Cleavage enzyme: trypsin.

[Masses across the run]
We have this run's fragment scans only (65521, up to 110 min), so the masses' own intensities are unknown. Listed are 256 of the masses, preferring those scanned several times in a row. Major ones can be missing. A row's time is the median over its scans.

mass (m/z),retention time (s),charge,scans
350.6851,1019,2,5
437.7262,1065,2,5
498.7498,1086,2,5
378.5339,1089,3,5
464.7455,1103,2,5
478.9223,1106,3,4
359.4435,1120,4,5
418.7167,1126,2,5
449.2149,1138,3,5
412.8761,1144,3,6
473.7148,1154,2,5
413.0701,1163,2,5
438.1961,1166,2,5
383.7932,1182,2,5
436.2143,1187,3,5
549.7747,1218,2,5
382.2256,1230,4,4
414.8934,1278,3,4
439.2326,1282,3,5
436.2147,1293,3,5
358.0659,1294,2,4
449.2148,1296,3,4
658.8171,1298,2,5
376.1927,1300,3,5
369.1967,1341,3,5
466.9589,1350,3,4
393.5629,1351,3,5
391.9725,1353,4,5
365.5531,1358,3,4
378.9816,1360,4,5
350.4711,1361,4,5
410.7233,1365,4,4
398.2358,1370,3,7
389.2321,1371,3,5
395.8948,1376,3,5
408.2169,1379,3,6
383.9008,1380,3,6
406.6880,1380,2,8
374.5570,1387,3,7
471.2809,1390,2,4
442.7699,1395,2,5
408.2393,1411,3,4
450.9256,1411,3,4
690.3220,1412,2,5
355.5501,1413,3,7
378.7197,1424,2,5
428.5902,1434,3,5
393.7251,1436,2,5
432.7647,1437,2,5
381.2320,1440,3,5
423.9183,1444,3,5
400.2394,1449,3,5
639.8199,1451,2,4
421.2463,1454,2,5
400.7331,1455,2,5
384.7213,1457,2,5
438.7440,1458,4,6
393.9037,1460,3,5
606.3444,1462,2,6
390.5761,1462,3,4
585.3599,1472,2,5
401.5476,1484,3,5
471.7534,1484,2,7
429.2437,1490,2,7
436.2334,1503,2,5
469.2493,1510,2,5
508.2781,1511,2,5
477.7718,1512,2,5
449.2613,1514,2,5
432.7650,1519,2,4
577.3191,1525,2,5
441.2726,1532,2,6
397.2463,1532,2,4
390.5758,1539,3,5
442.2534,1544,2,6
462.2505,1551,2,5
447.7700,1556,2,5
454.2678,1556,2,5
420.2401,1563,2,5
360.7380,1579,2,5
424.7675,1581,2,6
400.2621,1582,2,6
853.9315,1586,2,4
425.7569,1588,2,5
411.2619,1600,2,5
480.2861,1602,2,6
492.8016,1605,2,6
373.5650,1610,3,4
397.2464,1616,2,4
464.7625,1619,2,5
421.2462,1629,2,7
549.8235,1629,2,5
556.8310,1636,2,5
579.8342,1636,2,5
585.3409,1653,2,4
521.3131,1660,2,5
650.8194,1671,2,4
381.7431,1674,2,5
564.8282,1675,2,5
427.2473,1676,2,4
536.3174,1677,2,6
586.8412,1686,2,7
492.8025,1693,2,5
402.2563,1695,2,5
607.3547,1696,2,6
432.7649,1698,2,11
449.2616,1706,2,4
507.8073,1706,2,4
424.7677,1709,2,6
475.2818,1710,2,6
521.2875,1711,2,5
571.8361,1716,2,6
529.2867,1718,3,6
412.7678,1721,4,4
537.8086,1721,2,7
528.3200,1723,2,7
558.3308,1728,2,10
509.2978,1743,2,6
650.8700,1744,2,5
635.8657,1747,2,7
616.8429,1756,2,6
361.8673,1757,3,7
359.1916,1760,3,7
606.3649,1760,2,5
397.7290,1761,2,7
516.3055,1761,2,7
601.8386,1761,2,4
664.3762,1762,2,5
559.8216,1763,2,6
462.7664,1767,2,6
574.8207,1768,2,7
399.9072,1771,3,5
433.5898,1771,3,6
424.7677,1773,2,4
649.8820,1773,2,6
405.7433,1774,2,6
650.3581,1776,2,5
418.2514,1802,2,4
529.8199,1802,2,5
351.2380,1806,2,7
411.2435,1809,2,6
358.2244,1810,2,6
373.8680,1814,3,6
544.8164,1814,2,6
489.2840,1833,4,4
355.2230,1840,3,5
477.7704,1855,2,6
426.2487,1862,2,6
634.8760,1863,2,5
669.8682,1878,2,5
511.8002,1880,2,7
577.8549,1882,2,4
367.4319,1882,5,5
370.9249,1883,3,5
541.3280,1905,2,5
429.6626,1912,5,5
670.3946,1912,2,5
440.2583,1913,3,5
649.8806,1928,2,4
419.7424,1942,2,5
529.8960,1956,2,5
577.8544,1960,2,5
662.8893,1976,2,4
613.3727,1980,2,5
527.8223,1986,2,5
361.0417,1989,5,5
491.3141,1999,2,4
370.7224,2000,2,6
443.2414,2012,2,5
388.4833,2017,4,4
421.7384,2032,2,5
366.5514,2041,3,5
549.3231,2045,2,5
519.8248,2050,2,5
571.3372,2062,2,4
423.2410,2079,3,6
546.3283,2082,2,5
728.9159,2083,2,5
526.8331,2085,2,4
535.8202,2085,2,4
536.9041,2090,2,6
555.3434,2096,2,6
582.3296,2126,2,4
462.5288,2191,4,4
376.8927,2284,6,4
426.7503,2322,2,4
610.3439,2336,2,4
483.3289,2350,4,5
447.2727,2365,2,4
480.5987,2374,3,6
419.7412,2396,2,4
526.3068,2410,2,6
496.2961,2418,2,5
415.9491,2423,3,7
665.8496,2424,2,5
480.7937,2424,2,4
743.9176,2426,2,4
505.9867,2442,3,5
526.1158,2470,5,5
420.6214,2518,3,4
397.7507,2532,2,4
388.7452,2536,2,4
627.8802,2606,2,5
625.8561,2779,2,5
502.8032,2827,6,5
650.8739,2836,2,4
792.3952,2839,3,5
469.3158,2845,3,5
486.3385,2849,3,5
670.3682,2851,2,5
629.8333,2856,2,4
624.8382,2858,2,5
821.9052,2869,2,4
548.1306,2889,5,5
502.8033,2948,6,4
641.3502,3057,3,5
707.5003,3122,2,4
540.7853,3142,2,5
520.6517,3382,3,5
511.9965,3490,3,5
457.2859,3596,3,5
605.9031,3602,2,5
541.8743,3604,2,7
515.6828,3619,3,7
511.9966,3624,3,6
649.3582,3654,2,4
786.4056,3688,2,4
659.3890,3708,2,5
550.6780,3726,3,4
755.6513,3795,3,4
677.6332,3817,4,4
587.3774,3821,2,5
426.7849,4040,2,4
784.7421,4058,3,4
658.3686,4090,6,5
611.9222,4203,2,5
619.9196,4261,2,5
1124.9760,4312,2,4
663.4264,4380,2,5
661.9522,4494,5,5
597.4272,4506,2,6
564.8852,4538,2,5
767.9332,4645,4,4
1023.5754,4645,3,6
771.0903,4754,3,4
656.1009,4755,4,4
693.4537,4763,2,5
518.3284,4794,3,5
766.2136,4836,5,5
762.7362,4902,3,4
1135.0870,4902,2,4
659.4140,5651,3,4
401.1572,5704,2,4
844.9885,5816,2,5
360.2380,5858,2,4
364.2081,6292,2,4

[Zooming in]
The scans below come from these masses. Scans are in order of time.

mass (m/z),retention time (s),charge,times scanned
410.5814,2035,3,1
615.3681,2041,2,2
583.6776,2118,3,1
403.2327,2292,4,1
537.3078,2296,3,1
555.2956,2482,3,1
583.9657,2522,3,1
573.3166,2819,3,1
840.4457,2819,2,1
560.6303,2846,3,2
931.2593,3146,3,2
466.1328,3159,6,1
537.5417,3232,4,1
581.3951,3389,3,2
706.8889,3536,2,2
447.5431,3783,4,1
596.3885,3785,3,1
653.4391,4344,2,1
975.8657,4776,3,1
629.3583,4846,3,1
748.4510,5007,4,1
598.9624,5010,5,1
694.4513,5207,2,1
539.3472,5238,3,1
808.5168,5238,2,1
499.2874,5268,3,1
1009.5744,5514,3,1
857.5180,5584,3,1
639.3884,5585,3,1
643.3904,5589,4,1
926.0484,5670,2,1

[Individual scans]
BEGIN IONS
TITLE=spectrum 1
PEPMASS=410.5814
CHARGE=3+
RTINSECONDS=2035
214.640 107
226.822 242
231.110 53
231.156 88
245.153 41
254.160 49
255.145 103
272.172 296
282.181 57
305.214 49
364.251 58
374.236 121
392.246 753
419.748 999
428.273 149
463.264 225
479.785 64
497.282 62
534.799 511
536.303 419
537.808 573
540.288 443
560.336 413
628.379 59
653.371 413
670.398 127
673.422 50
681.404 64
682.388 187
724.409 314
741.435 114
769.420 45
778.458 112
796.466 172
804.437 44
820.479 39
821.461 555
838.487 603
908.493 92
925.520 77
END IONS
Interpreted peaks: 272.172 (y2+ +PR), 428.273 (y3+ +R), 214.640 (y3++), 670.398 (y5+ +LE), 741.435 (y6+ +A), 838.487 (y7+ +P), 419.748 (y7++), 392.246 (b1+ +[+304.2071]-S), 560.336 (b3+ +PA), 673.422 (b4+ +L), 479.785 (b6++ +ER), 254.160 (y2-H2O+), 255.145 (y2-NH3+), 540.288 (y4-NH3+), 653.371 (y5-NH3+), 724.409 (y6-NH3+), 820.479 (y7-H2O+), 821.461 (y7-NH3+), 364.251 (a1+), 282.181 (int PAL), 305.214 (tag ion)
Call: [+304.2071]-SPALERPR [0.99]

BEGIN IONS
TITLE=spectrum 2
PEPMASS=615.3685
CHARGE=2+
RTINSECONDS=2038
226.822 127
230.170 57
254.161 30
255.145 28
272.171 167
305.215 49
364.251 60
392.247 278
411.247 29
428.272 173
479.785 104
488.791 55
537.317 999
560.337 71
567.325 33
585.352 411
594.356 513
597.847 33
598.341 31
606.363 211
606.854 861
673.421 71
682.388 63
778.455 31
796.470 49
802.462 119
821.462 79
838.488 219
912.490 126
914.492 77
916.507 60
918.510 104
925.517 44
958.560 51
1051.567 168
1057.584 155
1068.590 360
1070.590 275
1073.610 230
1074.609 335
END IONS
Same neutral mass as scan 1, in a different charge state and at about the same time. Recurring here: scan 1's b1+, b3+, b4+, b6++, y2+, y3+ and y7+.
Interpreted peaks: 272.171 (y2+ +PR), 428.272 (y3+ +R), 838.488 (y7+), 392.247 (b1+ +[+304.2071]-S), 560.337 (b3+ +PA), 673.421 (b4+ +L), 802.462 (b5+ +E), 958.560 (b6+ +R), 479.785 (b6++), 254.161 (y2-H2O+), 255.145 (y2-NH3+), 411.247 (y3-NH3+), 821.462 (y7-NH3+), 364.251 (a1+), 606.363 (precursor-H2O++), 606.854 (precursor-NH3++), 567.325 (int PALER), 305.215 (tag ion)
Call: [+304.2071]-SPALERPR [0.99]

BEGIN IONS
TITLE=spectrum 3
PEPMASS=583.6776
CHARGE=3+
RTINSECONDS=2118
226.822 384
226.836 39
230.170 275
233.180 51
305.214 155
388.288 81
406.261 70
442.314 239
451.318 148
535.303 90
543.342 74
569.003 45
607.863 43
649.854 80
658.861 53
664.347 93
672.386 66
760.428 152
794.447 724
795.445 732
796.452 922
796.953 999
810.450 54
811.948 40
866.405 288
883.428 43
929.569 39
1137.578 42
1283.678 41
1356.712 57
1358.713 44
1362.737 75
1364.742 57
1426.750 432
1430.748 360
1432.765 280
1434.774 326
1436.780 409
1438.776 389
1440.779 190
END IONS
Interpreted peaks: 451.318 (y1+ +K[+304.2071]), 442.314 (y2++ +K[+304.2071]), 543.342 (y4++ +SD), 607.863 (y5++ +E), 672.386 (y6++ +E), 406.261 (b1+ +[+304.2071]-T), 535.303 (b2+ +E), 664.347 (b3+ +E), 866.405 (b5+ +SD), 649.854 (b6++ +K[+304.2071]), 305.214 (tag ion)
Call: [+304.2071]-TEESDK[+304.2071]K[+304.2071] [0.90]

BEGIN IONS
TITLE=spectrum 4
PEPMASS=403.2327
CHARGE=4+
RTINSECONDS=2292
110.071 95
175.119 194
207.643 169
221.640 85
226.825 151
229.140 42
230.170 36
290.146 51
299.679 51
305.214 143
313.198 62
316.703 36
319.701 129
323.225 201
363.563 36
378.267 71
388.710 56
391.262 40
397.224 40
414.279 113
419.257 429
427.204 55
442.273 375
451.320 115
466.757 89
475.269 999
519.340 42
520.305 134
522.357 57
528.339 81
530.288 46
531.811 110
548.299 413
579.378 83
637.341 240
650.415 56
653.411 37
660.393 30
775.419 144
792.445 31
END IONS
Interpreted peaks: 175.119 (y1+ +R), 290.146 (y2+ +D), 427.204 (y3+ +H), 637.341 (y5+ +PL), 397.224 (y6++ +R), 475.269 (y8++ +GV), 531.811 (y9++ +I), 419.257 (b1+ +[+304.2071]-N), 548.299 (b2+ +E), 388.710 (y6-NH3++), 466.757 (y8-NH3++), 530.288 (b2-H2O+), 391.262 (a1+), 520.305 (a2+), 313.198 (int GVR), 110.071 (imm. H), 305.214 (tag ion)
Call: [+304.2071]-NEIGVRPLHDR [0.99]

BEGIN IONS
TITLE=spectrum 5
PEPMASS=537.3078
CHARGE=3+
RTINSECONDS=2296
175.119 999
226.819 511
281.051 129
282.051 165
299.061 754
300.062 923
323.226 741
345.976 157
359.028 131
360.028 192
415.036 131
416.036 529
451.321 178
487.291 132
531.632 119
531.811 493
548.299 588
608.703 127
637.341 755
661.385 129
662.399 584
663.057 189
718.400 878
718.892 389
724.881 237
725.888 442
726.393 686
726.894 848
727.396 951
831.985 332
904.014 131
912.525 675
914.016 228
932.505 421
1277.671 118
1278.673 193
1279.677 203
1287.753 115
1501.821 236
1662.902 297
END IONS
The same neutral mass as scan 4, at another charge and at about the same time. Shared peaks include that scan's b2+, y1+, y5+ and y9++.
Interpreted peaks: 175.119 (y1+ +R), 637.341 (y5+), 531.811 (y9++), 548.299 (b2+ +[+304.2071]-NE), 661.385 (b3+ +I), 718.400 (b4+ +G), 487.291 (b6++ +VR), 932.505 (y8-NH3+), 531.632 (precursor-NH3+++)
Call: [+304.2071]-NEIGVRPLHDR [0.99]

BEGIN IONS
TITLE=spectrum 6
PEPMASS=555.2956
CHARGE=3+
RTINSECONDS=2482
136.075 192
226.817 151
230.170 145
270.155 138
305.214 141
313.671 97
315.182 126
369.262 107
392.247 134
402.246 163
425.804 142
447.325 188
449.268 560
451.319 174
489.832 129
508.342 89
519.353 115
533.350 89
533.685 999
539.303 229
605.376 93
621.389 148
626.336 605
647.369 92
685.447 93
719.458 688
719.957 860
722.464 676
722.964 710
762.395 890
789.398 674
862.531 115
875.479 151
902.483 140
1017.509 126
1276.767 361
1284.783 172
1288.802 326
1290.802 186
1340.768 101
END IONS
Interpreted peaks: 402.246 (y3+ +QVR), 539.303 (y4+ +H), 270.155 (y4++), 626.336 (y5+ +S), 313.671 (y5++), 789.398 (y6+ +Y), 902.483 (y7+ +I), 1017.509 (y8+ +D), 392.247 (b1+ +[+304.2071]-S), 449.268 (b2+ +G), 647.369 (b4+ +PT), 762.395 (b5+ +D), 875.479 (b6+ +I), 136.075 (imm. Y), 305.214 (tag ion)
Call: [+304.2071]-SGPTDIYSHQVR [0.99]

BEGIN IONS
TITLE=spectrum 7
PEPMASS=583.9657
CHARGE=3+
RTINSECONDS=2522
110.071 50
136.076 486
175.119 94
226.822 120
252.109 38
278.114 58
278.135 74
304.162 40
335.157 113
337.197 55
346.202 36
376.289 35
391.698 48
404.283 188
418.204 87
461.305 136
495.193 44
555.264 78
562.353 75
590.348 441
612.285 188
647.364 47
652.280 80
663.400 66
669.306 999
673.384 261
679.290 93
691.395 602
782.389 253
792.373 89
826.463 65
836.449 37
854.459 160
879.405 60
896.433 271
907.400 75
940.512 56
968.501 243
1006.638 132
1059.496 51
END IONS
Interpreted peaks: 175.119 (y1+ +R), 304.162 (y2+ +E), 418.204 (y3+ +N), 555.264 (y4+ +H), 278.135 (y4++), 612.285 (y5+ +G), 669.306 (y6+ +G), 335.157 (y6++), 782.389 (y7+ +I), 391.698 (y7++), 896.433 (y8+ +N), 1059.496 (y9+ +Y), 404.283 (b1+ +[+304.2071]-V), 461.305 (b2+ +G), 590.348 (b3+ +E), 691.395 (b4+ +T), 854.459 (b5+ +Y), 968.501 (b6+ +N), 652.280 (y6-NH3+), 879.405 (y8-NH3+), 673.384 (b4-H2O+), 836.449 (b5-H2O+), 376.289 (a1+), 562.353 (a3+), 663.400 (a4+), 826.463 (a5+), 940.512 (a6+), 252.109 (int HN), 278.114 (int YN), 110.071 (imm. H), 136.076 (imm. Y)
Call: [+304.2071]-VGETYNIGGHNER [0.99]

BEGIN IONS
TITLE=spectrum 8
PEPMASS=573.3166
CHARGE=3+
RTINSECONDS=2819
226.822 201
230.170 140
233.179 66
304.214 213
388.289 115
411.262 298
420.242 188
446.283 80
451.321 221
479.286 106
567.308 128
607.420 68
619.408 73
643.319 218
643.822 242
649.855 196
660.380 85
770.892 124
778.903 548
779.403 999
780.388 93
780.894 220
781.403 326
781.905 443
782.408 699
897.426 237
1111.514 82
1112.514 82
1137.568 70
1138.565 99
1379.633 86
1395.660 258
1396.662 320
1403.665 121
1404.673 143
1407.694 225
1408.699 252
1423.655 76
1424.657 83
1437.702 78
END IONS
Interpreted peaks: 451.321 (y1+ +K[+304.2071]), 607.420 (y2+ +R), 304.214 (y2++), 411.262 (y4++ +VD), 649.855 (y8++), 420.242 (b1+ +[+304.2071]-D), 567.308 (b2+ +F), 897.426 (b5+ +SQD), 1111.514 (b7+ +VD), 1112.514 (b7+ isotope)
Call: [+304.2071]-DFSQDVDRK[+304.2071] [0.99]

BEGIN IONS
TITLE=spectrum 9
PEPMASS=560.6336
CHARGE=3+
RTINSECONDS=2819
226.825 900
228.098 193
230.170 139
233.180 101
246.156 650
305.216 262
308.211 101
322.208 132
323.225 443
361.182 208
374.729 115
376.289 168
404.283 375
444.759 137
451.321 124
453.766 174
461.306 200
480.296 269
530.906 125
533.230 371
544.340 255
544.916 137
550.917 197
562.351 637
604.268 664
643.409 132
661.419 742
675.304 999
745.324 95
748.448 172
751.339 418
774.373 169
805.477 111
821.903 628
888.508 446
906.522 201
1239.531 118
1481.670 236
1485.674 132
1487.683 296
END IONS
Interpreted peaks: 246.156 (y2+ +AR), 361.182 (y3+ +D), 533.230 (y5+ +GD), 604.268 (y6+ +A), 675.304 (y7+ +A), 774.373 (y8+ +V), 404.283 (b1+ +[+304.2071]-V), 461.306 (b2+ +G), 562.351 (b3+ +T), 661.419 (b4+ +V), 748.448 (b5+ +S), 805.477 (b6+ +G), 906.522 (b7+ +T), 544.340 (b3-H2O+), 643.409 (b4-H2O+), 888.508 (b7-H2O+), 376.289 (a1+), 305.216 (tag ion)
Call: [+304.2071]-VGTVSGTVAAGDDAR [0.99]

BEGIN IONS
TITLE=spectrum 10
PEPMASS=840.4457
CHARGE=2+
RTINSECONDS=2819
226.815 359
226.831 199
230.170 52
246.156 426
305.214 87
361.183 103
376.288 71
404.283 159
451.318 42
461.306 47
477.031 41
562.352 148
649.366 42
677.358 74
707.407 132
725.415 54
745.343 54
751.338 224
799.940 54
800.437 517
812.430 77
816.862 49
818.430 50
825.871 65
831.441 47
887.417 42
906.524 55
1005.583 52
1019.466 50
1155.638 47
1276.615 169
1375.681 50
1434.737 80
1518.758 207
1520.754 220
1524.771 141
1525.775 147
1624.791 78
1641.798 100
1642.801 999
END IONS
The same neutral mass as scan 9, at another charge and at about the same time. The peaks in common include scan 9's b1+, b2+, b3+, b7+, y2+ and y3+.
Interpreted peaks: 246.156 (y2+ +AR), 361.183 (y3+ +D), 1019.466 (y11+), 1276.615 (y14+ +GTV), 404.283 (b1+ +[+304.2071]-V), 461.306 (b2+ +G), 562.352 (b3+ +T), 906.524 (b7+), 1005.583 (b8+ +V), 1434.737 (b13+), 376.288 (a1+), 831.441 (precursor-H2O++), 305.214 (tag ion)
Call: [+304.2071]-VGTVSGTVAAGDDAR [0.99]

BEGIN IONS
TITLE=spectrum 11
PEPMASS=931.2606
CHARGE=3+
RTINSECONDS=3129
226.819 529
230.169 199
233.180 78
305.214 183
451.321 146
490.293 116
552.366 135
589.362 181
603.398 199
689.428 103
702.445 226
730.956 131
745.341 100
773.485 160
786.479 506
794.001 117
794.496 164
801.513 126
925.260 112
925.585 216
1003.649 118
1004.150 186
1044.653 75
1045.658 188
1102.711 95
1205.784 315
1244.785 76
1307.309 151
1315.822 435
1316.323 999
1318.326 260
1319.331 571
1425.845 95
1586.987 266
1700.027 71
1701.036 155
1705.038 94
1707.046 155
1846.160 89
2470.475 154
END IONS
Interpreted peaks: 451.321 (y1+ +K[+304.2071]), 552.366 (y2+ +T), 689.428 (y3+ +H), 786.479 (y4+ +P), 1586.987 (y9+), 794.001 (y9++), 1045.658 (y11++ +AK[+304.2071]), 490.293 (b2+ +[+304.2071]-GQ), 589.362 (b3+ +V), 702.445 (b4+ +L), 773.485 (b5+ +A), 1205.784 (b6+ +K[+304.2071]), 603.398 (b6++), 730.956 (b9++ +PGT), 1003.649 (b11++ +IK[+304.2071]), 925.260 (precursor-H2O+++), 925.585 (precursor-NH3+++), 801.513 (int PGTIK[+304.2071]), 305.214 (tag ion), 794.496 (y9++ isotope), 1004.150 (b11++ isotope)
Call: [+304.2071]-GQVLAK[+304.2071]PGTIK[+304.2071]PHTK[+304.2071] [0.99]

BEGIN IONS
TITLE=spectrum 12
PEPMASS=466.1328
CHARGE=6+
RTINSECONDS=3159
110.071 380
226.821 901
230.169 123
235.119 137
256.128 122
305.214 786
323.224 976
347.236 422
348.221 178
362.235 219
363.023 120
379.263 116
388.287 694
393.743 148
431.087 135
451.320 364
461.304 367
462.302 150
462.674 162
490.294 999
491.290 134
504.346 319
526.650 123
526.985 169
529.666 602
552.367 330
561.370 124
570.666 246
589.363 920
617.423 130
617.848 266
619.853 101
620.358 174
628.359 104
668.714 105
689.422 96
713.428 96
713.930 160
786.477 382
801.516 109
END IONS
Same neutral mass as scan 11, in a different charge state. Recurring here: that scan's b2+, b3+, y1+, y2+, y3+ and y4+.
Interpreted peaks: 451.320 (y1+ +K[+304.2071]), 552.367 (y2+ +T), 689.422 (y3+ +H), 786.477 (y4+ +P), 393.743 (y4++), 529.666 (y9+++), 362.235 (b1+ +[+304.2071]-G), 490.294 (b2+ +Q), 589.363 (b3+ +V), 462.302 (a2+), 561.370 (a3+), 256.128 (int PGT), 801.516 (int PGTIK[+304.2071]), 110.071 (imm. H), 305.214 (tag ion)
Call: [+304.2071]-GQVLAK[+304.2071]PGTIK[+304.2071]PHTK[+304.2071] [0.99]

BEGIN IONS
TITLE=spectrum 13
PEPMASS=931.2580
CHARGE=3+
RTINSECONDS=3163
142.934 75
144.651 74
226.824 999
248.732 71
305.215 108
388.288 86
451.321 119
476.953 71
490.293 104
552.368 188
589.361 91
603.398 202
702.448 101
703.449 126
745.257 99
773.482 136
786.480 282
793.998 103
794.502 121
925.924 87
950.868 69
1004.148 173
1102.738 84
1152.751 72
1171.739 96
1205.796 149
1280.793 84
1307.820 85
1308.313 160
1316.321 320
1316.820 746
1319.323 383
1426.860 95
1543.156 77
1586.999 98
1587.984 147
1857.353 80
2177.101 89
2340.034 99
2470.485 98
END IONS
Same neutral mass as scan 12, at another charge and at about the same time. Shared peaks include that scan's b2+, b3+, y1+, y2+ and y4+.
Interpreted peaks: 451.321 (y1+ +K[+304.2071]), 552.368 (y2+ +T), 786.480 (y4+ +PH), 1586.999 (y9+), 793.998 (y9++), 490.293 (b2+ +[+304.2071]-GQ), 589.361 (b3+ +V), 702.448 (b4+ +L), 773.482 (b5+ +A), 1205.796 (b6+ +K[+304.2071]), 603.398 (b6++), 305.215 (tag ion), 794.502 (y9++ isotope)
Call: [+304.2071]-GQVLAK[+304.2071]PGTIK[+304.2071]PHTK[+304.2071] [0.99]

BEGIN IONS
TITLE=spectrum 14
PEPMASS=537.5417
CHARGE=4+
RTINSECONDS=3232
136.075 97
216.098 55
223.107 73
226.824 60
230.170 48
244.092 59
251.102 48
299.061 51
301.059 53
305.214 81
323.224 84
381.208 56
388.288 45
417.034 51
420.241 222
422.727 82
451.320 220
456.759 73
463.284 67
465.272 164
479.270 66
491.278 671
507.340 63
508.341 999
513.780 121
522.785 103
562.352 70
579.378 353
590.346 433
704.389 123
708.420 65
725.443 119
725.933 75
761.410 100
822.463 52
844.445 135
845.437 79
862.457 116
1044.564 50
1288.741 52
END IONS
Interpreted peaks: none made
Call: not identified

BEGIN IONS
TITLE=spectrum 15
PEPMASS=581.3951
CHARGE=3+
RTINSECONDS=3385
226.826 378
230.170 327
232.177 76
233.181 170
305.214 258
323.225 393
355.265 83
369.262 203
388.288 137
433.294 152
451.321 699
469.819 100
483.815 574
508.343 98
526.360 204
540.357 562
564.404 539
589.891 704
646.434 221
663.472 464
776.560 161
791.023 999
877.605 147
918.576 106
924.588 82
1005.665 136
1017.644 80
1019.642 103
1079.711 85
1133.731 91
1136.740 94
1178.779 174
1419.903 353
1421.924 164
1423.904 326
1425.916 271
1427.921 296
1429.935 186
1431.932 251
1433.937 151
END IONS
Interpreted peaks: 451.321 (y1+ +K[+304.2071]), 564.404 (y2+ +I), 663.472 (y3+ +V), 776.560 (y4+ +I), 877.605 (y5+ +T), 1005.665 (y6+ +Q), 369.262 (b1++ +[+304.2071]-K[+304.2071]), 433.294 (b2++ +Q), 483.815 (b3++ +T), 1079.711 (b4+ +I), 540.357 (b4++), 1178.779 (b5+ +V), 589.891 (b5++), 646.434 (b6++ +I), 305.214 (tag ion)
Call: [+304.2071]-K[+304.2071]QTIVIK[+304.2071] [0.99]

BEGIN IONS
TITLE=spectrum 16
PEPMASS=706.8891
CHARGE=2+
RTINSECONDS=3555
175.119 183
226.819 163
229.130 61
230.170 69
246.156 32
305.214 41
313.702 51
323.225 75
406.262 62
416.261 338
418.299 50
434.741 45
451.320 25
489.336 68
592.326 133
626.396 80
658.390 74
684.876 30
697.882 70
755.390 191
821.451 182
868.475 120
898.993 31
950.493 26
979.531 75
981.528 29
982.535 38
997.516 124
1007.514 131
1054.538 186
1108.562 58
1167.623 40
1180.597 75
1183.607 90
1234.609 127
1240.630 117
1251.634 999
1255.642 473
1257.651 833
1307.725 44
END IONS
Interpreted peaks: 175.119 (y1+ +R), 246.156 (y2+ +A), 416.261 (y4+ +GI), 658.390 (y6+ +LE), 821.451 (y7+ +Y), 950.493 (y8+ +E), 1007.514 (y9+ +G), 406.262 (b1+ +[+304.2071]-T), 592.326 (b3+ +GE), 755.390 (b4+ +Y), 868.475 (b5+ +L), 997.516 (b6+ +E), 1054.538 (b7+ +G), 1167.623 (b8+ +I), 229.130 (y2-NH3+), 697.882 (precursor-H2O++), 305.214 (tag ion)
Call: [+304.2071]-TGEYLEGIAR [0.99]

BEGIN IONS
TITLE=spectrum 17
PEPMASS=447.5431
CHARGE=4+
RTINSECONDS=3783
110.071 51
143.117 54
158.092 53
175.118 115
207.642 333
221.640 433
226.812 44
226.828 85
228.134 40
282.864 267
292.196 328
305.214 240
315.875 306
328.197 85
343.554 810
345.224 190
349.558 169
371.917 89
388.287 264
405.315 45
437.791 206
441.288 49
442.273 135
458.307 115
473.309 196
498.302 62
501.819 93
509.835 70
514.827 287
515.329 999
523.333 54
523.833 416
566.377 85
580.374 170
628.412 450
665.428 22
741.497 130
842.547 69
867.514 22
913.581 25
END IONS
Interpreted peaks: 175.118 (y1+ +R), 345.224 (y3+ +GL), 458.307 (y4+ +L), 515.329 (y5+ +G), 628.412 (y6+ +L), 741.497 (y7+ +L), 842.547 (y8+ +T), 913.581 (y9+ +A), 442.273 (b1+ +[+304.2071]-H), 221.640 (b1++), 437.791 (b2++ +K[+304.2071]), 292.196 (b2+++), 473.309 (b3++ +A), 315.875 (b3+++), 523.833 (b4++ +T), 349.558 (b4+++), 580.374 (b5++ +L), 665.428 (b7++ +LG), 158.092 (y1-NH3+), 328.197 (y3-NH3+), 498.302 (y5-NH3+), 514.827 (b4-H2O++), 228.134 (int GLG), 110.071 (imm. H), 305.214 (tag ion)
Call: [+304.2071]-HK[+304.2071]ATLLGLGLR [0.99]

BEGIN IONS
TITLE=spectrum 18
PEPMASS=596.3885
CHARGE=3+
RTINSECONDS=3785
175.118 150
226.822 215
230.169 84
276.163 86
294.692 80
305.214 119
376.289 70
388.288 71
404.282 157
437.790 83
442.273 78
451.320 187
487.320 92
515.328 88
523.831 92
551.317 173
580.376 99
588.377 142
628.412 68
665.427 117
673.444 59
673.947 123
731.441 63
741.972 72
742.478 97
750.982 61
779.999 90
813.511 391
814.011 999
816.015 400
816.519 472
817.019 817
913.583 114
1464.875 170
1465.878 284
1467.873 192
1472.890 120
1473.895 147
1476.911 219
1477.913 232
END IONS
The same neutral mass as scan 17, in a different charge state and at about the same time. The peaks in common include that scan's b2++, b4++, b5++, b7++, y1+, y5+, y6+ and y9+.
Interpreted peaks: 175.118 (y1+ +R), 515.328 (y5+), 628.412 (y6+ +L), 913.583 (y9+ +ATL), 673.444 (y10++ +K[+304.2071]), 442.273 (b1+ +[+304.2071]-H), 437.790 (b2++ +K[+304.2071]), 523.831 (b4++ +AT), 580.376 (b5++ +L), 665.427 (b7++ +LG), 741.972 (b9-NH3++), 305.214 (tag ion), 742.478 (b9-NH3++ isotope)
Call: [+304.2071]-HK[+304.2071]ATLLGLGLR [0.90]

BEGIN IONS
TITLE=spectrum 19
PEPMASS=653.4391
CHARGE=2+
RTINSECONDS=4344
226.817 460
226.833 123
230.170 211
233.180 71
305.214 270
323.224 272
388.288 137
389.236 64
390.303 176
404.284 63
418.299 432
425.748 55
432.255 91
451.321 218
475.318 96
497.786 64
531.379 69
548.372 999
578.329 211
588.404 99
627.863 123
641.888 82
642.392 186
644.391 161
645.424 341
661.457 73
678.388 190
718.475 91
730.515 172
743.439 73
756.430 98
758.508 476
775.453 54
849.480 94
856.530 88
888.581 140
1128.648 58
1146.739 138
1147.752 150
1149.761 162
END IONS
Interpreted peaks: 451.321 (y1+ +K[+304.2071]), 548.372 (y2+ +P), 661.457 (y3+ +I), 718.475 (y4+ +G), 888.581 (y6+ +GL), 418.299 (b1+ +[+304.2071]-I), 475.318 (b2+ +G), 588.404 (b3+ +L), 645.424 (b4+ +G), 758.508 (b5+ +I), 390.303 (a1+), 730.515 (a5+), 305.214 (tag ion)
Call: [+304.2071]-IGLGIPK[+304.2071] [0.99]

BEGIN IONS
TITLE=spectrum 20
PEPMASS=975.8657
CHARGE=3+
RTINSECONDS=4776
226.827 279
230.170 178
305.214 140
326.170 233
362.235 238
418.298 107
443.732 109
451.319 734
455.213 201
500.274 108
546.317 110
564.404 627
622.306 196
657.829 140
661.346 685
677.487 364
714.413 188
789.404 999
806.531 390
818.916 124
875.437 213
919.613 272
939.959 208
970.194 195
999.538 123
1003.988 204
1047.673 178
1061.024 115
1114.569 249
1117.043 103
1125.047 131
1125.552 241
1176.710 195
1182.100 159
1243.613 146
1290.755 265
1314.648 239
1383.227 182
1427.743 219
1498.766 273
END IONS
Interpreted peaks: 451.319 (y1+ +K[+304.2071]), 564.404 (y2+ +L), 677.487 (y3+ +I), 806.531 (y4+ +E), 919.613 (y5+ +L), 1047.673 (y6+ +Q), 1176.710 (y7+ +E), 1290.755 (y8+ +N), 714.413 (y9++ +H), 362.235 (b1+ +[+304.2071]-G), 546.317 (b3+ +PS), 661.346 (b4+ +D), 789.404 (b5+ +Q), 999.538 (b7+ +PL), 1114.569 (b8+ +D), 1243.613 (b9+ +E), 1314.648 (b10+ +A), 1427.743 (b11+ +L), 1498.766 (b12+ +A), 875.437 (b14++ +HN), 939.959 (b15++ +E), 1003.988 (b16++ +Q), 1125.047 (b18++ +LE), 970.194 (precursor-NH3+++), 326.170 (int PLD), 455.213 (int PLDE), 305.214 (tag ion), 1125.552 (b18++ isotope)
Call: [+304.2071]-GPSDQPLDEALAHNEQLEILK[+304.2071] [0.99]

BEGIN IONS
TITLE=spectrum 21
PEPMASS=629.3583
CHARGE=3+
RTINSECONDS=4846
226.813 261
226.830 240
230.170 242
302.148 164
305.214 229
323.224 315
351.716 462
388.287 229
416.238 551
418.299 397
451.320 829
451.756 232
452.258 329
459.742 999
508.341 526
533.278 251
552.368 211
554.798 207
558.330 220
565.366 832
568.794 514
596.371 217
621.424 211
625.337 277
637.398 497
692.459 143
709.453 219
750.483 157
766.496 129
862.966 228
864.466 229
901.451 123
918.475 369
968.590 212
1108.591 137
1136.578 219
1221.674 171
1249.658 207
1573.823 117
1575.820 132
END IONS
Interpreted peaks: 451.320 (y1+ +K[+304.2071]), 637.398 (y2+ +W), 750.483 (y3+ +L), 968.590 (y5+ +FA), 918.475 (b5+), 459.742 (b5++), 533.278 (b6++ +F), 1136.578 (b7+ +A), 568.794 (b7++), 1249.658 (b8+ +L), 625.337 (b8++), 558.330 (b2-NH3+), 901.451 (b5-NH3+), 1108.591 (a7+), 1221.674 (a8+), 305.214 (tag ion)
Call: [+304.2071]-RNPMDFALWK[+304.2071] [0.99]

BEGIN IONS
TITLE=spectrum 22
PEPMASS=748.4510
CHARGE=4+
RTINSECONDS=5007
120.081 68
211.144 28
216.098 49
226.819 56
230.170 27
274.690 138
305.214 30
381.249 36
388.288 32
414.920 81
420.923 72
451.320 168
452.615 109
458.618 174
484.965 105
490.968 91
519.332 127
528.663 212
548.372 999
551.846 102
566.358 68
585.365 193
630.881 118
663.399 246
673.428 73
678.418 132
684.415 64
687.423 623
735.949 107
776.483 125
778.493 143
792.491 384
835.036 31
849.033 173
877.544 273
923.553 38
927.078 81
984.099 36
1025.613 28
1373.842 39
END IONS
Interpreted peaks: 451.320 (y1+ +K[+304.2071]), 548.372 (y2+ +P), 274.690 (y2++), 663.399 (y3+ +D), 776.483 (y4+ +I), 923.553 (y5+ +F), 551.846 (b4++), 630.881 (b6++ +GT), 420.923 (b6+++), 1373.842 (b7+ +L), 687.423 (b7++), 458.618 (b7+++), 735.949 (b8++ +P), 490.968 (b8+++), 792.491 (b9++ +I), 528.663 (b9+++), 849.033 (b10++ +I), 566.358 (b10+++), 877.544 (b11++ +G), 585.365 (b11+++), 927.078 (b12++ +V), 984.099 (b13++ +N), 678.418 (b7-H2O++), 1025.613 (b14-H2O++), 211.144 (int LP), 216.098 (int NT), 381.249 (int PIIG), 120.081 (imm. F), 305.214 (tag ion)
Call: [+304.2071]-LK[+304.2071]HDGTLPIIGVNTFIDPK[+304.2071] [0.99]

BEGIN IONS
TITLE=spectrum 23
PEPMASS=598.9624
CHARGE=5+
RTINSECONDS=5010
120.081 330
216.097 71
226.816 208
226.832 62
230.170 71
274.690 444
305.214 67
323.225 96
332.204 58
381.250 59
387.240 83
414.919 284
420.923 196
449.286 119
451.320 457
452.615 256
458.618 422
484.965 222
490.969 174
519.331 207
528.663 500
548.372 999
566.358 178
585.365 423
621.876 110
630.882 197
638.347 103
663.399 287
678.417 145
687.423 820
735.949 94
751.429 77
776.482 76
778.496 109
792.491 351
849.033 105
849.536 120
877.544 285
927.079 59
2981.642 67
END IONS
Same neutral mass as scan 22, in a different charge state and at about the same time. Recurring here: scan 22's b11++, b11+++, b12++, y1+, y2+, y2++, y3+ and y4+.
Interpreted peaks: 451.320 (y1+ +K[+304.2071]), 548.372 (y2+ +P), 274.690 (y2++), 663.399 (y3+ +D), 332.204 (y3++), 776.482 (y4+ +I), 387.240 (b5+++), 630.882 (b6++ +T), 420.923 (b6+++), 687.423 (b7++ +L), 458.618 (b7+++), 735.949 (b8++ +P), 490.969 (b8+++), 792.491 (b9++ +I), 528.663 (b9+++), 849.033 (b10++ +I), 566.358 (b10+++), 877.544 (b11++ +G), 585.365 (b11+++), 927.079 (b12++ +V), 621.876 (b6-H2O++), 678.417 (b7-H2O++), 216.097 (int NT), 381.250 (int PIIG), 120.081 (imm. F), 305.214 (tag ion), 849.536 (b10++ isotope)
Call: [+304.2071]-LK[+304.2071]HDGTLPIIGVNTFIDPK[+304.2071] [0.99]

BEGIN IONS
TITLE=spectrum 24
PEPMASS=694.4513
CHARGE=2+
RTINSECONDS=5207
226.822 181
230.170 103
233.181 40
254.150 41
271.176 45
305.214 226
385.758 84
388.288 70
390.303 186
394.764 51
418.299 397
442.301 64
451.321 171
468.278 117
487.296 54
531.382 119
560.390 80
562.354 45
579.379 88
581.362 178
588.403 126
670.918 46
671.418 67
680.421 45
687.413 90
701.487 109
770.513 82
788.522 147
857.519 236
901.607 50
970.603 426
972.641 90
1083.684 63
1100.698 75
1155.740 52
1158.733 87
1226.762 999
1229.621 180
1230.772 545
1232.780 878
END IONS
Interpreted peaks: 487.296 (y4+), 687.413 (y6+ +SL), 857.519 (y8+ +GI), 970.603 (y9+ +L), 418.299 (b1+ +[+304.2071]-I), 531.382 (b2+ +L), 588.403 (b3+ +G), 701.487 (b4+ +I), 788.522 (b5+ +S), 901.607 (b6+ +L), 972.641 (b7+ +A), 1100.698 (b8+ +Q), 271.176 (y2-NH3+), 770.513 (b5-H2O+), 390.303 (a1+), 305.214 (tag ion)
Call: [+304.2071]-ILGISLAQLR [0.99]

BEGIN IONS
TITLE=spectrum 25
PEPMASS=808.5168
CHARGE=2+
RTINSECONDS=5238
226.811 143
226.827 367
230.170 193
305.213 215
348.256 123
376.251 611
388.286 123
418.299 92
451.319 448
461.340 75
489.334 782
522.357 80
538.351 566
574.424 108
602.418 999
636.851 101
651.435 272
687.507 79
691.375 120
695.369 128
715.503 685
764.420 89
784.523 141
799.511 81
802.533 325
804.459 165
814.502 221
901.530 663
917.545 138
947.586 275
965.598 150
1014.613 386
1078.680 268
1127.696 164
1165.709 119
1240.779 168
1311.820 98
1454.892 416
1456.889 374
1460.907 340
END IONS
Interpreted peaks: 451.319 (y1+ +K[+304.2071]), 538.351 (y2+ +S), 651.435 (y3+ +L), 814.502 (y4+ +Y), 901.530 (y5+ +S), 1014.613 (y6+ +I), 1127.696 (y7+ +L), 1240.779 (y8+ +L), 376.251 (b1+ +[+304.2071]-A), 489.334 (b2+ +L), 602.418 (b3+ +L), 715.503 (b4+ +I), 802.533 (b5+ +S), 965.598 (b6+ +Y), 1078.680 (b7+ +L), 1165.709 (b8+ +S), 784.523 (b5-H2O+), 947.586 (b6-H2O+), 348.256 (a1+), 461.340 (a2+), 574.424 (a3+), 687.507 (a4+), 799.511 (precursor-H2O++), 305.213 (tag ion)
Call: [+304.2071]-ALLISYLSK[+304.2071] [0.99]

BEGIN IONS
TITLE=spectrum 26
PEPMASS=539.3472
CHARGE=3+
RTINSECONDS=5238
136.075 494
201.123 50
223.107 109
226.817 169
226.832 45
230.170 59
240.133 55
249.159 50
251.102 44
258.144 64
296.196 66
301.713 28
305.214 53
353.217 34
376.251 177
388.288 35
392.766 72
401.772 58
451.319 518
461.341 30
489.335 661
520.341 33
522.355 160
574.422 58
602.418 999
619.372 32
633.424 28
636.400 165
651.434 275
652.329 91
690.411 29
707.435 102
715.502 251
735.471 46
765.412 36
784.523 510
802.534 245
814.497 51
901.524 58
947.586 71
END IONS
The same neutral mass as scan 25, at another charge and at about the same time. Recurring here: scan 25's b2+, b3+, b4+, b5+, y1+, y3+, y4+ and y5+.
Interpreted peaks: 451.319 (y1+ +K[+304.2071]), 651.434 (y3+ +LS), 814.497 (y4+ +Y), 901.524 (y5+ +S), 376.251 (b1+ +[+304.2071]-A), 489.335 (b2+ +L), 602.418 (b3+ +L), 715.502 (b4+ +I), 802.534 (b5+ +S), 520.341 (y2-H2O+), 633.424 (y3-H2O+), 784.523 (b5-H2O+), 947.586 (b6-H2O+), 461.341 (a2+), 574.422 (a3+), 201.123 (int IS), 223.107 (int SY-CO), 251.102 (int SY), 136.075 (imm. Y), 305.214 (tag ion)
Call: [+304.2071]-ALLISYLSK[+304.2071] [0.99]

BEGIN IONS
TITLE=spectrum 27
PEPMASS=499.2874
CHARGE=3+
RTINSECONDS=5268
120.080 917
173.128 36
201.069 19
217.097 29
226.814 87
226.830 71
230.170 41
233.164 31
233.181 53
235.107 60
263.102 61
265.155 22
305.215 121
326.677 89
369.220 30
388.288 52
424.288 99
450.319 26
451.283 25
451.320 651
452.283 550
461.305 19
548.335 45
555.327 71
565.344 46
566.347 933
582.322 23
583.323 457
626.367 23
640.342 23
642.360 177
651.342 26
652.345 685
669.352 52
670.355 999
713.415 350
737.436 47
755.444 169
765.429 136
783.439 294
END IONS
Interpreted peaks: 451.320 (y1+ +K[+304.2071]), 566.347 (y2+ +D), 713.415 (y3+ +F), 452.283 (b1+ +[+304.2071]-F), 583.323 (b2+ +M), 670.355 (b3+ +S), 783.439 (b4+ +L), 548.335 (y2-H2O+), 652.345 (b3-H2O+), 765.429 (b4-H2O+), 424.288 (a1+), 555.327 (a2+), 642.360 (a3+), 755.444 (a4+), 235.107 (int FD-CO), 263.102 (int FD), 120.080 (imm. F), 305.215 (tag ion)
Call: [+304.2071]-FMSLFDK[+304.2071] [0.99]

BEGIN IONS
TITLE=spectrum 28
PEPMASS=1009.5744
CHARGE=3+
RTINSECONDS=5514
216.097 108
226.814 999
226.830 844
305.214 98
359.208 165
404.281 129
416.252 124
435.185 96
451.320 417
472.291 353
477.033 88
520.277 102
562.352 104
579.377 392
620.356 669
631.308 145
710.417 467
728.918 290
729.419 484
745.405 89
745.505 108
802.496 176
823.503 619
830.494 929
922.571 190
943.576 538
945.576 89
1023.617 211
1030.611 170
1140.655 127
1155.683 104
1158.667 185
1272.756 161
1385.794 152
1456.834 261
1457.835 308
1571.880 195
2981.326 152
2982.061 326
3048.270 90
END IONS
Interpreted peaks: 451.320 (y1+ +K[+304.2071]), 579.377 (y2+ +Q), 710.417 (y3+ +M), 823.503 (y4+ +L), 922.571 (y5+ +V), 1023.617 (y6+ +T), 404.281 (b1+ +[+304.2071]-V), 620.356 (b3+ +SE), 830.494 (b5+ +PI), 943.576 (b6+ +I), 1030.611 (b7+ +S), 1158.667 (b8+ +Q), 1385.794 (b10+ +IN), 1456.834 (b11+ +A), 562.352 (y2-NH3+), 1140.655 (b8-H2O+), 802.496 (a5+), 216.097 (int SQ), 435.185 (int PSSY), 305.214 (tag ion), 1457.835 (b11+ isotope)
Call: [+304.2071]-VSEPIISQINAPSSYLTVLMQK[+304.2071] [0.99]

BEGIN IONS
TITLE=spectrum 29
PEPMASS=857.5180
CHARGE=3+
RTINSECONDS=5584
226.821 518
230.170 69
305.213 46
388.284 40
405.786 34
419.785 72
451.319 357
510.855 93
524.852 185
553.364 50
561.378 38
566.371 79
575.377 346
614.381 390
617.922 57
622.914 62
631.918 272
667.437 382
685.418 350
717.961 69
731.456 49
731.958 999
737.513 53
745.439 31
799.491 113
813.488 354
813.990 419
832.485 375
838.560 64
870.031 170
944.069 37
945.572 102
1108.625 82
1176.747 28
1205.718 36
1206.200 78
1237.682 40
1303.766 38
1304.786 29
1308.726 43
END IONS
Interpreted peaks: 451.319 (y1+ +K[+304.2071]), 614.381 (y2+ +Y), 685.418 (y3+ +A), 832.485 (y4+ +F), 945.572 (y5+ +L), 1108.625 (y6+ +Y), 1237.682 (y7+ +E), 737.513 (b1+ +[+304.2071]-K[+304.2071]), 838.560 (b2+ +T), 419.785 (b2++), 524.852 (b4++ +PL), 575.377 (b5++ +T), 631.918 (b6++ +L), 667.437 (b7++ +A), 731.958 (b8++ +E), 813.488 (b9++ +Y), 870.031 (b10++ +L), 566.371 (b5-H2O++), 622.914 (b6-H2O++), 305.213 (tag ion), 813.990 (b9++ isotope)
Call: [+304.2071]-K[+304.2071]TPLTLAEYLFAYK[+304.2071] [0.99]

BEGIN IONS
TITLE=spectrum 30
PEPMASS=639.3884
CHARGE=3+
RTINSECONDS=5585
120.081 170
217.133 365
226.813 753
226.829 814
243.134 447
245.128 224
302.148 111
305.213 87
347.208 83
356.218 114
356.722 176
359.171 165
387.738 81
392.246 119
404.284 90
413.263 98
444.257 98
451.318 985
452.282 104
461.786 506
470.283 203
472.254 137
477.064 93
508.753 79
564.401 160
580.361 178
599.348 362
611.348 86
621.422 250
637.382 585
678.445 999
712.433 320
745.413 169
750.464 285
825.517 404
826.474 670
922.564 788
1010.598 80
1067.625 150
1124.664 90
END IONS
Interpreted peaks: 451.318 (y1+ +K[+304.2071]), 580.361 (y2+ +E), 637.382 (y3+ +G), 750.464 (y4+ +I), 452.282 (b1+ +[+304.2071]-F), 599.348 (b2+ +F), 712.433 (b3+ +I), 826.474 (b4+ +N), 1010.598 (b6+ +LA), 1067.625 (b7+ +G), 120.081 (imm. F), 305.213 (tag ion)
Call: [+304.2071]-FFINLAGVIGEK[+304.2071] [0.99]

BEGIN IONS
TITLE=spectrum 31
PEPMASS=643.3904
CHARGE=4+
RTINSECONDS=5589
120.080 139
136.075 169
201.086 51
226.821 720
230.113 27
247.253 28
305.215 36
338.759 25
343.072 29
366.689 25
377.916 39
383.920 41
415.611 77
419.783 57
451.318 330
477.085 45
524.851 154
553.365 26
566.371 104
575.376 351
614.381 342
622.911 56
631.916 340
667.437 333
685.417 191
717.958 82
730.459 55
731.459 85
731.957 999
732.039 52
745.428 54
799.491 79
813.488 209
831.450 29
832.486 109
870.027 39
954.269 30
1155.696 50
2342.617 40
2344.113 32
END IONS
Same neutral mass as scan 29, at another charge and at about the same time. The peaks in common include scan 29's b7++, b8++, b9++, b10++, y1+, y2+, y3+ and y4+.
Interpreted peaks: 451.318 (y1+ +K[+304.2071]), 614.381 (y2+ +Y), 685.417 (y3+ +A), 832.486 (y4+ +F), 419.783 (b2++ +[+304.2071]-K[+304.2071]T), 524.851 (b4++ +PL), 575.376 (b5++ +T), 631.916 (b6++ +L), 667.437 (b7++ +A), 731.957 (b8++ +E), 813.488 (b9++ +Y), 870.027 (b10++ +L), 566.371 (b5-H2O++), 622.911 (b6-H2O++), 201.086 (int AE), 120.080 (imm. F), 136.075 (imm. Y), 305.215 (tag ion)
Call: [+304.2071]-K[+304.2071]TPLTLAEYLFAYK[+304.2071] [0.99]

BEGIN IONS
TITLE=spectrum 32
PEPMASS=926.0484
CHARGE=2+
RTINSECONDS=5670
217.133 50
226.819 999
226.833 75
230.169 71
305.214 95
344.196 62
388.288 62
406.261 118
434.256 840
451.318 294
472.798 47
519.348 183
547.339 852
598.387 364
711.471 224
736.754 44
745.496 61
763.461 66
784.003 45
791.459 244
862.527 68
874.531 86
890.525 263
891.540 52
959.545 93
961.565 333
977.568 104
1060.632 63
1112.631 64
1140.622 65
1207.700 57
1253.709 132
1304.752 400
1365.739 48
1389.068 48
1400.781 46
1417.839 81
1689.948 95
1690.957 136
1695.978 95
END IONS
Interpreted peaks: 451.318 (y1+ +K[+304.2071]), 598.387 (y2+ +F), 711.471 (y3+ +L), 874.531 (y4+ +Y), 961.565 (y5+ +S), 1060.632 (y6+ +V), 1207.700 (y7+ +F), 1304.752 (y8+ +P), 1417.839 (y9+ +L), 434.256 (b1+ +[+304.2071]-E), 547.339 (b2+ +L), 791.459 (b4+ +PF), 890.525 (b5+ +V), 977.568 (b6+ +S), 1140.622 (b7+ +Y), 1253.709 (b8+ +L), 1400.781 (b9+ +F), 959.545 (b6-H2O+), 406.261 (a1+), 519.348 (a2+), 763.461 (a4+), 862.527 (a5+), 1112.631 (a7+), 344.196 (int PFV), 305.214 (tag ion)
Call: [+304.2071]-ELPFVSYLFK[+304.2071] [0.99]

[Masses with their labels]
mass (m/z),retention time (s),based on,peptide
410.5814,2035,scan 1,[+304.2071]-SPALERPR
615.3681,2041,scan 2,[+304.2071]-SPALERPR
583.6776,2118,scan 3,[+304.2071]-TEESDK[+304.2071]K[+304.2071]
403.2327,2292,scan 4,[+304.2071]-NEIGVRPLHDR
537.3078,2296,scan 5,[+304.2071]-NEIGVRPLHDR
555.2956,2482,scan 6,[+304.2071]-SGPTDIYSHQVR
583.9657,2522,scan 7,[+304.2071]-VGETYNIGGHNER
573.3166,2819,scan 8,[+304.2071]-DFSQDVDRK[+304.2071]
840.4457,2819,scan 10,[+304.2071]-VGTVSGTVAAGDDAR
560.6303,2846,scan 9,[+304.2071]-VGTVSGTVAAGDDAR
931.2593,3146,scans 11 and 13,[+304.2071]-GQVLAK[+304.2071]PGTIK[+304.2071]PHTK[+304.2071]
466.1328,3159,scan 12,[+304.2071]-GQVLAK[+304.2071]PGTIK[+304.2071]PHTK[+304.2071]
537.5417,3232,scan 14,not assigned
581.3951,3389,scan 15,[+304.2071]-K[+304.2071]QTIVIK[+304.2071]
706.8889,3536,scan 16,[+304.2071]-TGEYLEGIAR
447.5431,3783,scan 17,[+304.2071]-HK[+304.2071]ATLLGLGLR
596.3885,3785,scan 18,[+304.2071]-HK[+304.2071]ATLLGLGLR
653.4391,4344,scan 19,[+304.2071]-IGLGIPK[+304.2071]
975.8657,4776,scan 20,[+304.2071]-GPSDQPLDEALAHNEQLEILK[+304.2071]
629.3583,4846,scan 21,[+304.2071]-RNPMDFALWK[+304.2071]
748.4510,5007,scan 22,[+304.2071]-LK[+304.2071]HDGTLPIIGVNTFIDPK[+304.2071]
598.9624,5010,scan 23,[+304.2071]-LK[+304.2071]HDGTLPIIGVNTFIDPK[+304.2071]
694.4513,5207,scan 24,[+304.2071]-ILGISLAQLR
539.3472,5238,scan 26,[+304.2071]-ALLISYLSK[+304.2071]
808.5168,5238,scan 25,[+304.2071]-ALLISYLSK[+304.2071]
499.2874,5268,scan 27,[+304.2071]-FMSLFDK[+304.2071]
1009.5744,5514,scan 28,[+304.2071]-VSEPIISQINAPSSYLTVLMQK[+304.2071]
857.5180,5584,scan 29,[+304.2071]-K[+304.2071]TPLTLAEYLFAYK[+304.2071]
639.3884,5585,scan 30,[+304.2071]-FFINLAGVIGEK[+304.2071]
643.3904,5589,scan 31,[+304.2071]-K[+304.2071]TPLTLAEYLFAYK[+304.2071]
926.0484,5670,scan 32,[+304.2071]-ELPFVSYLFK[+304.2071]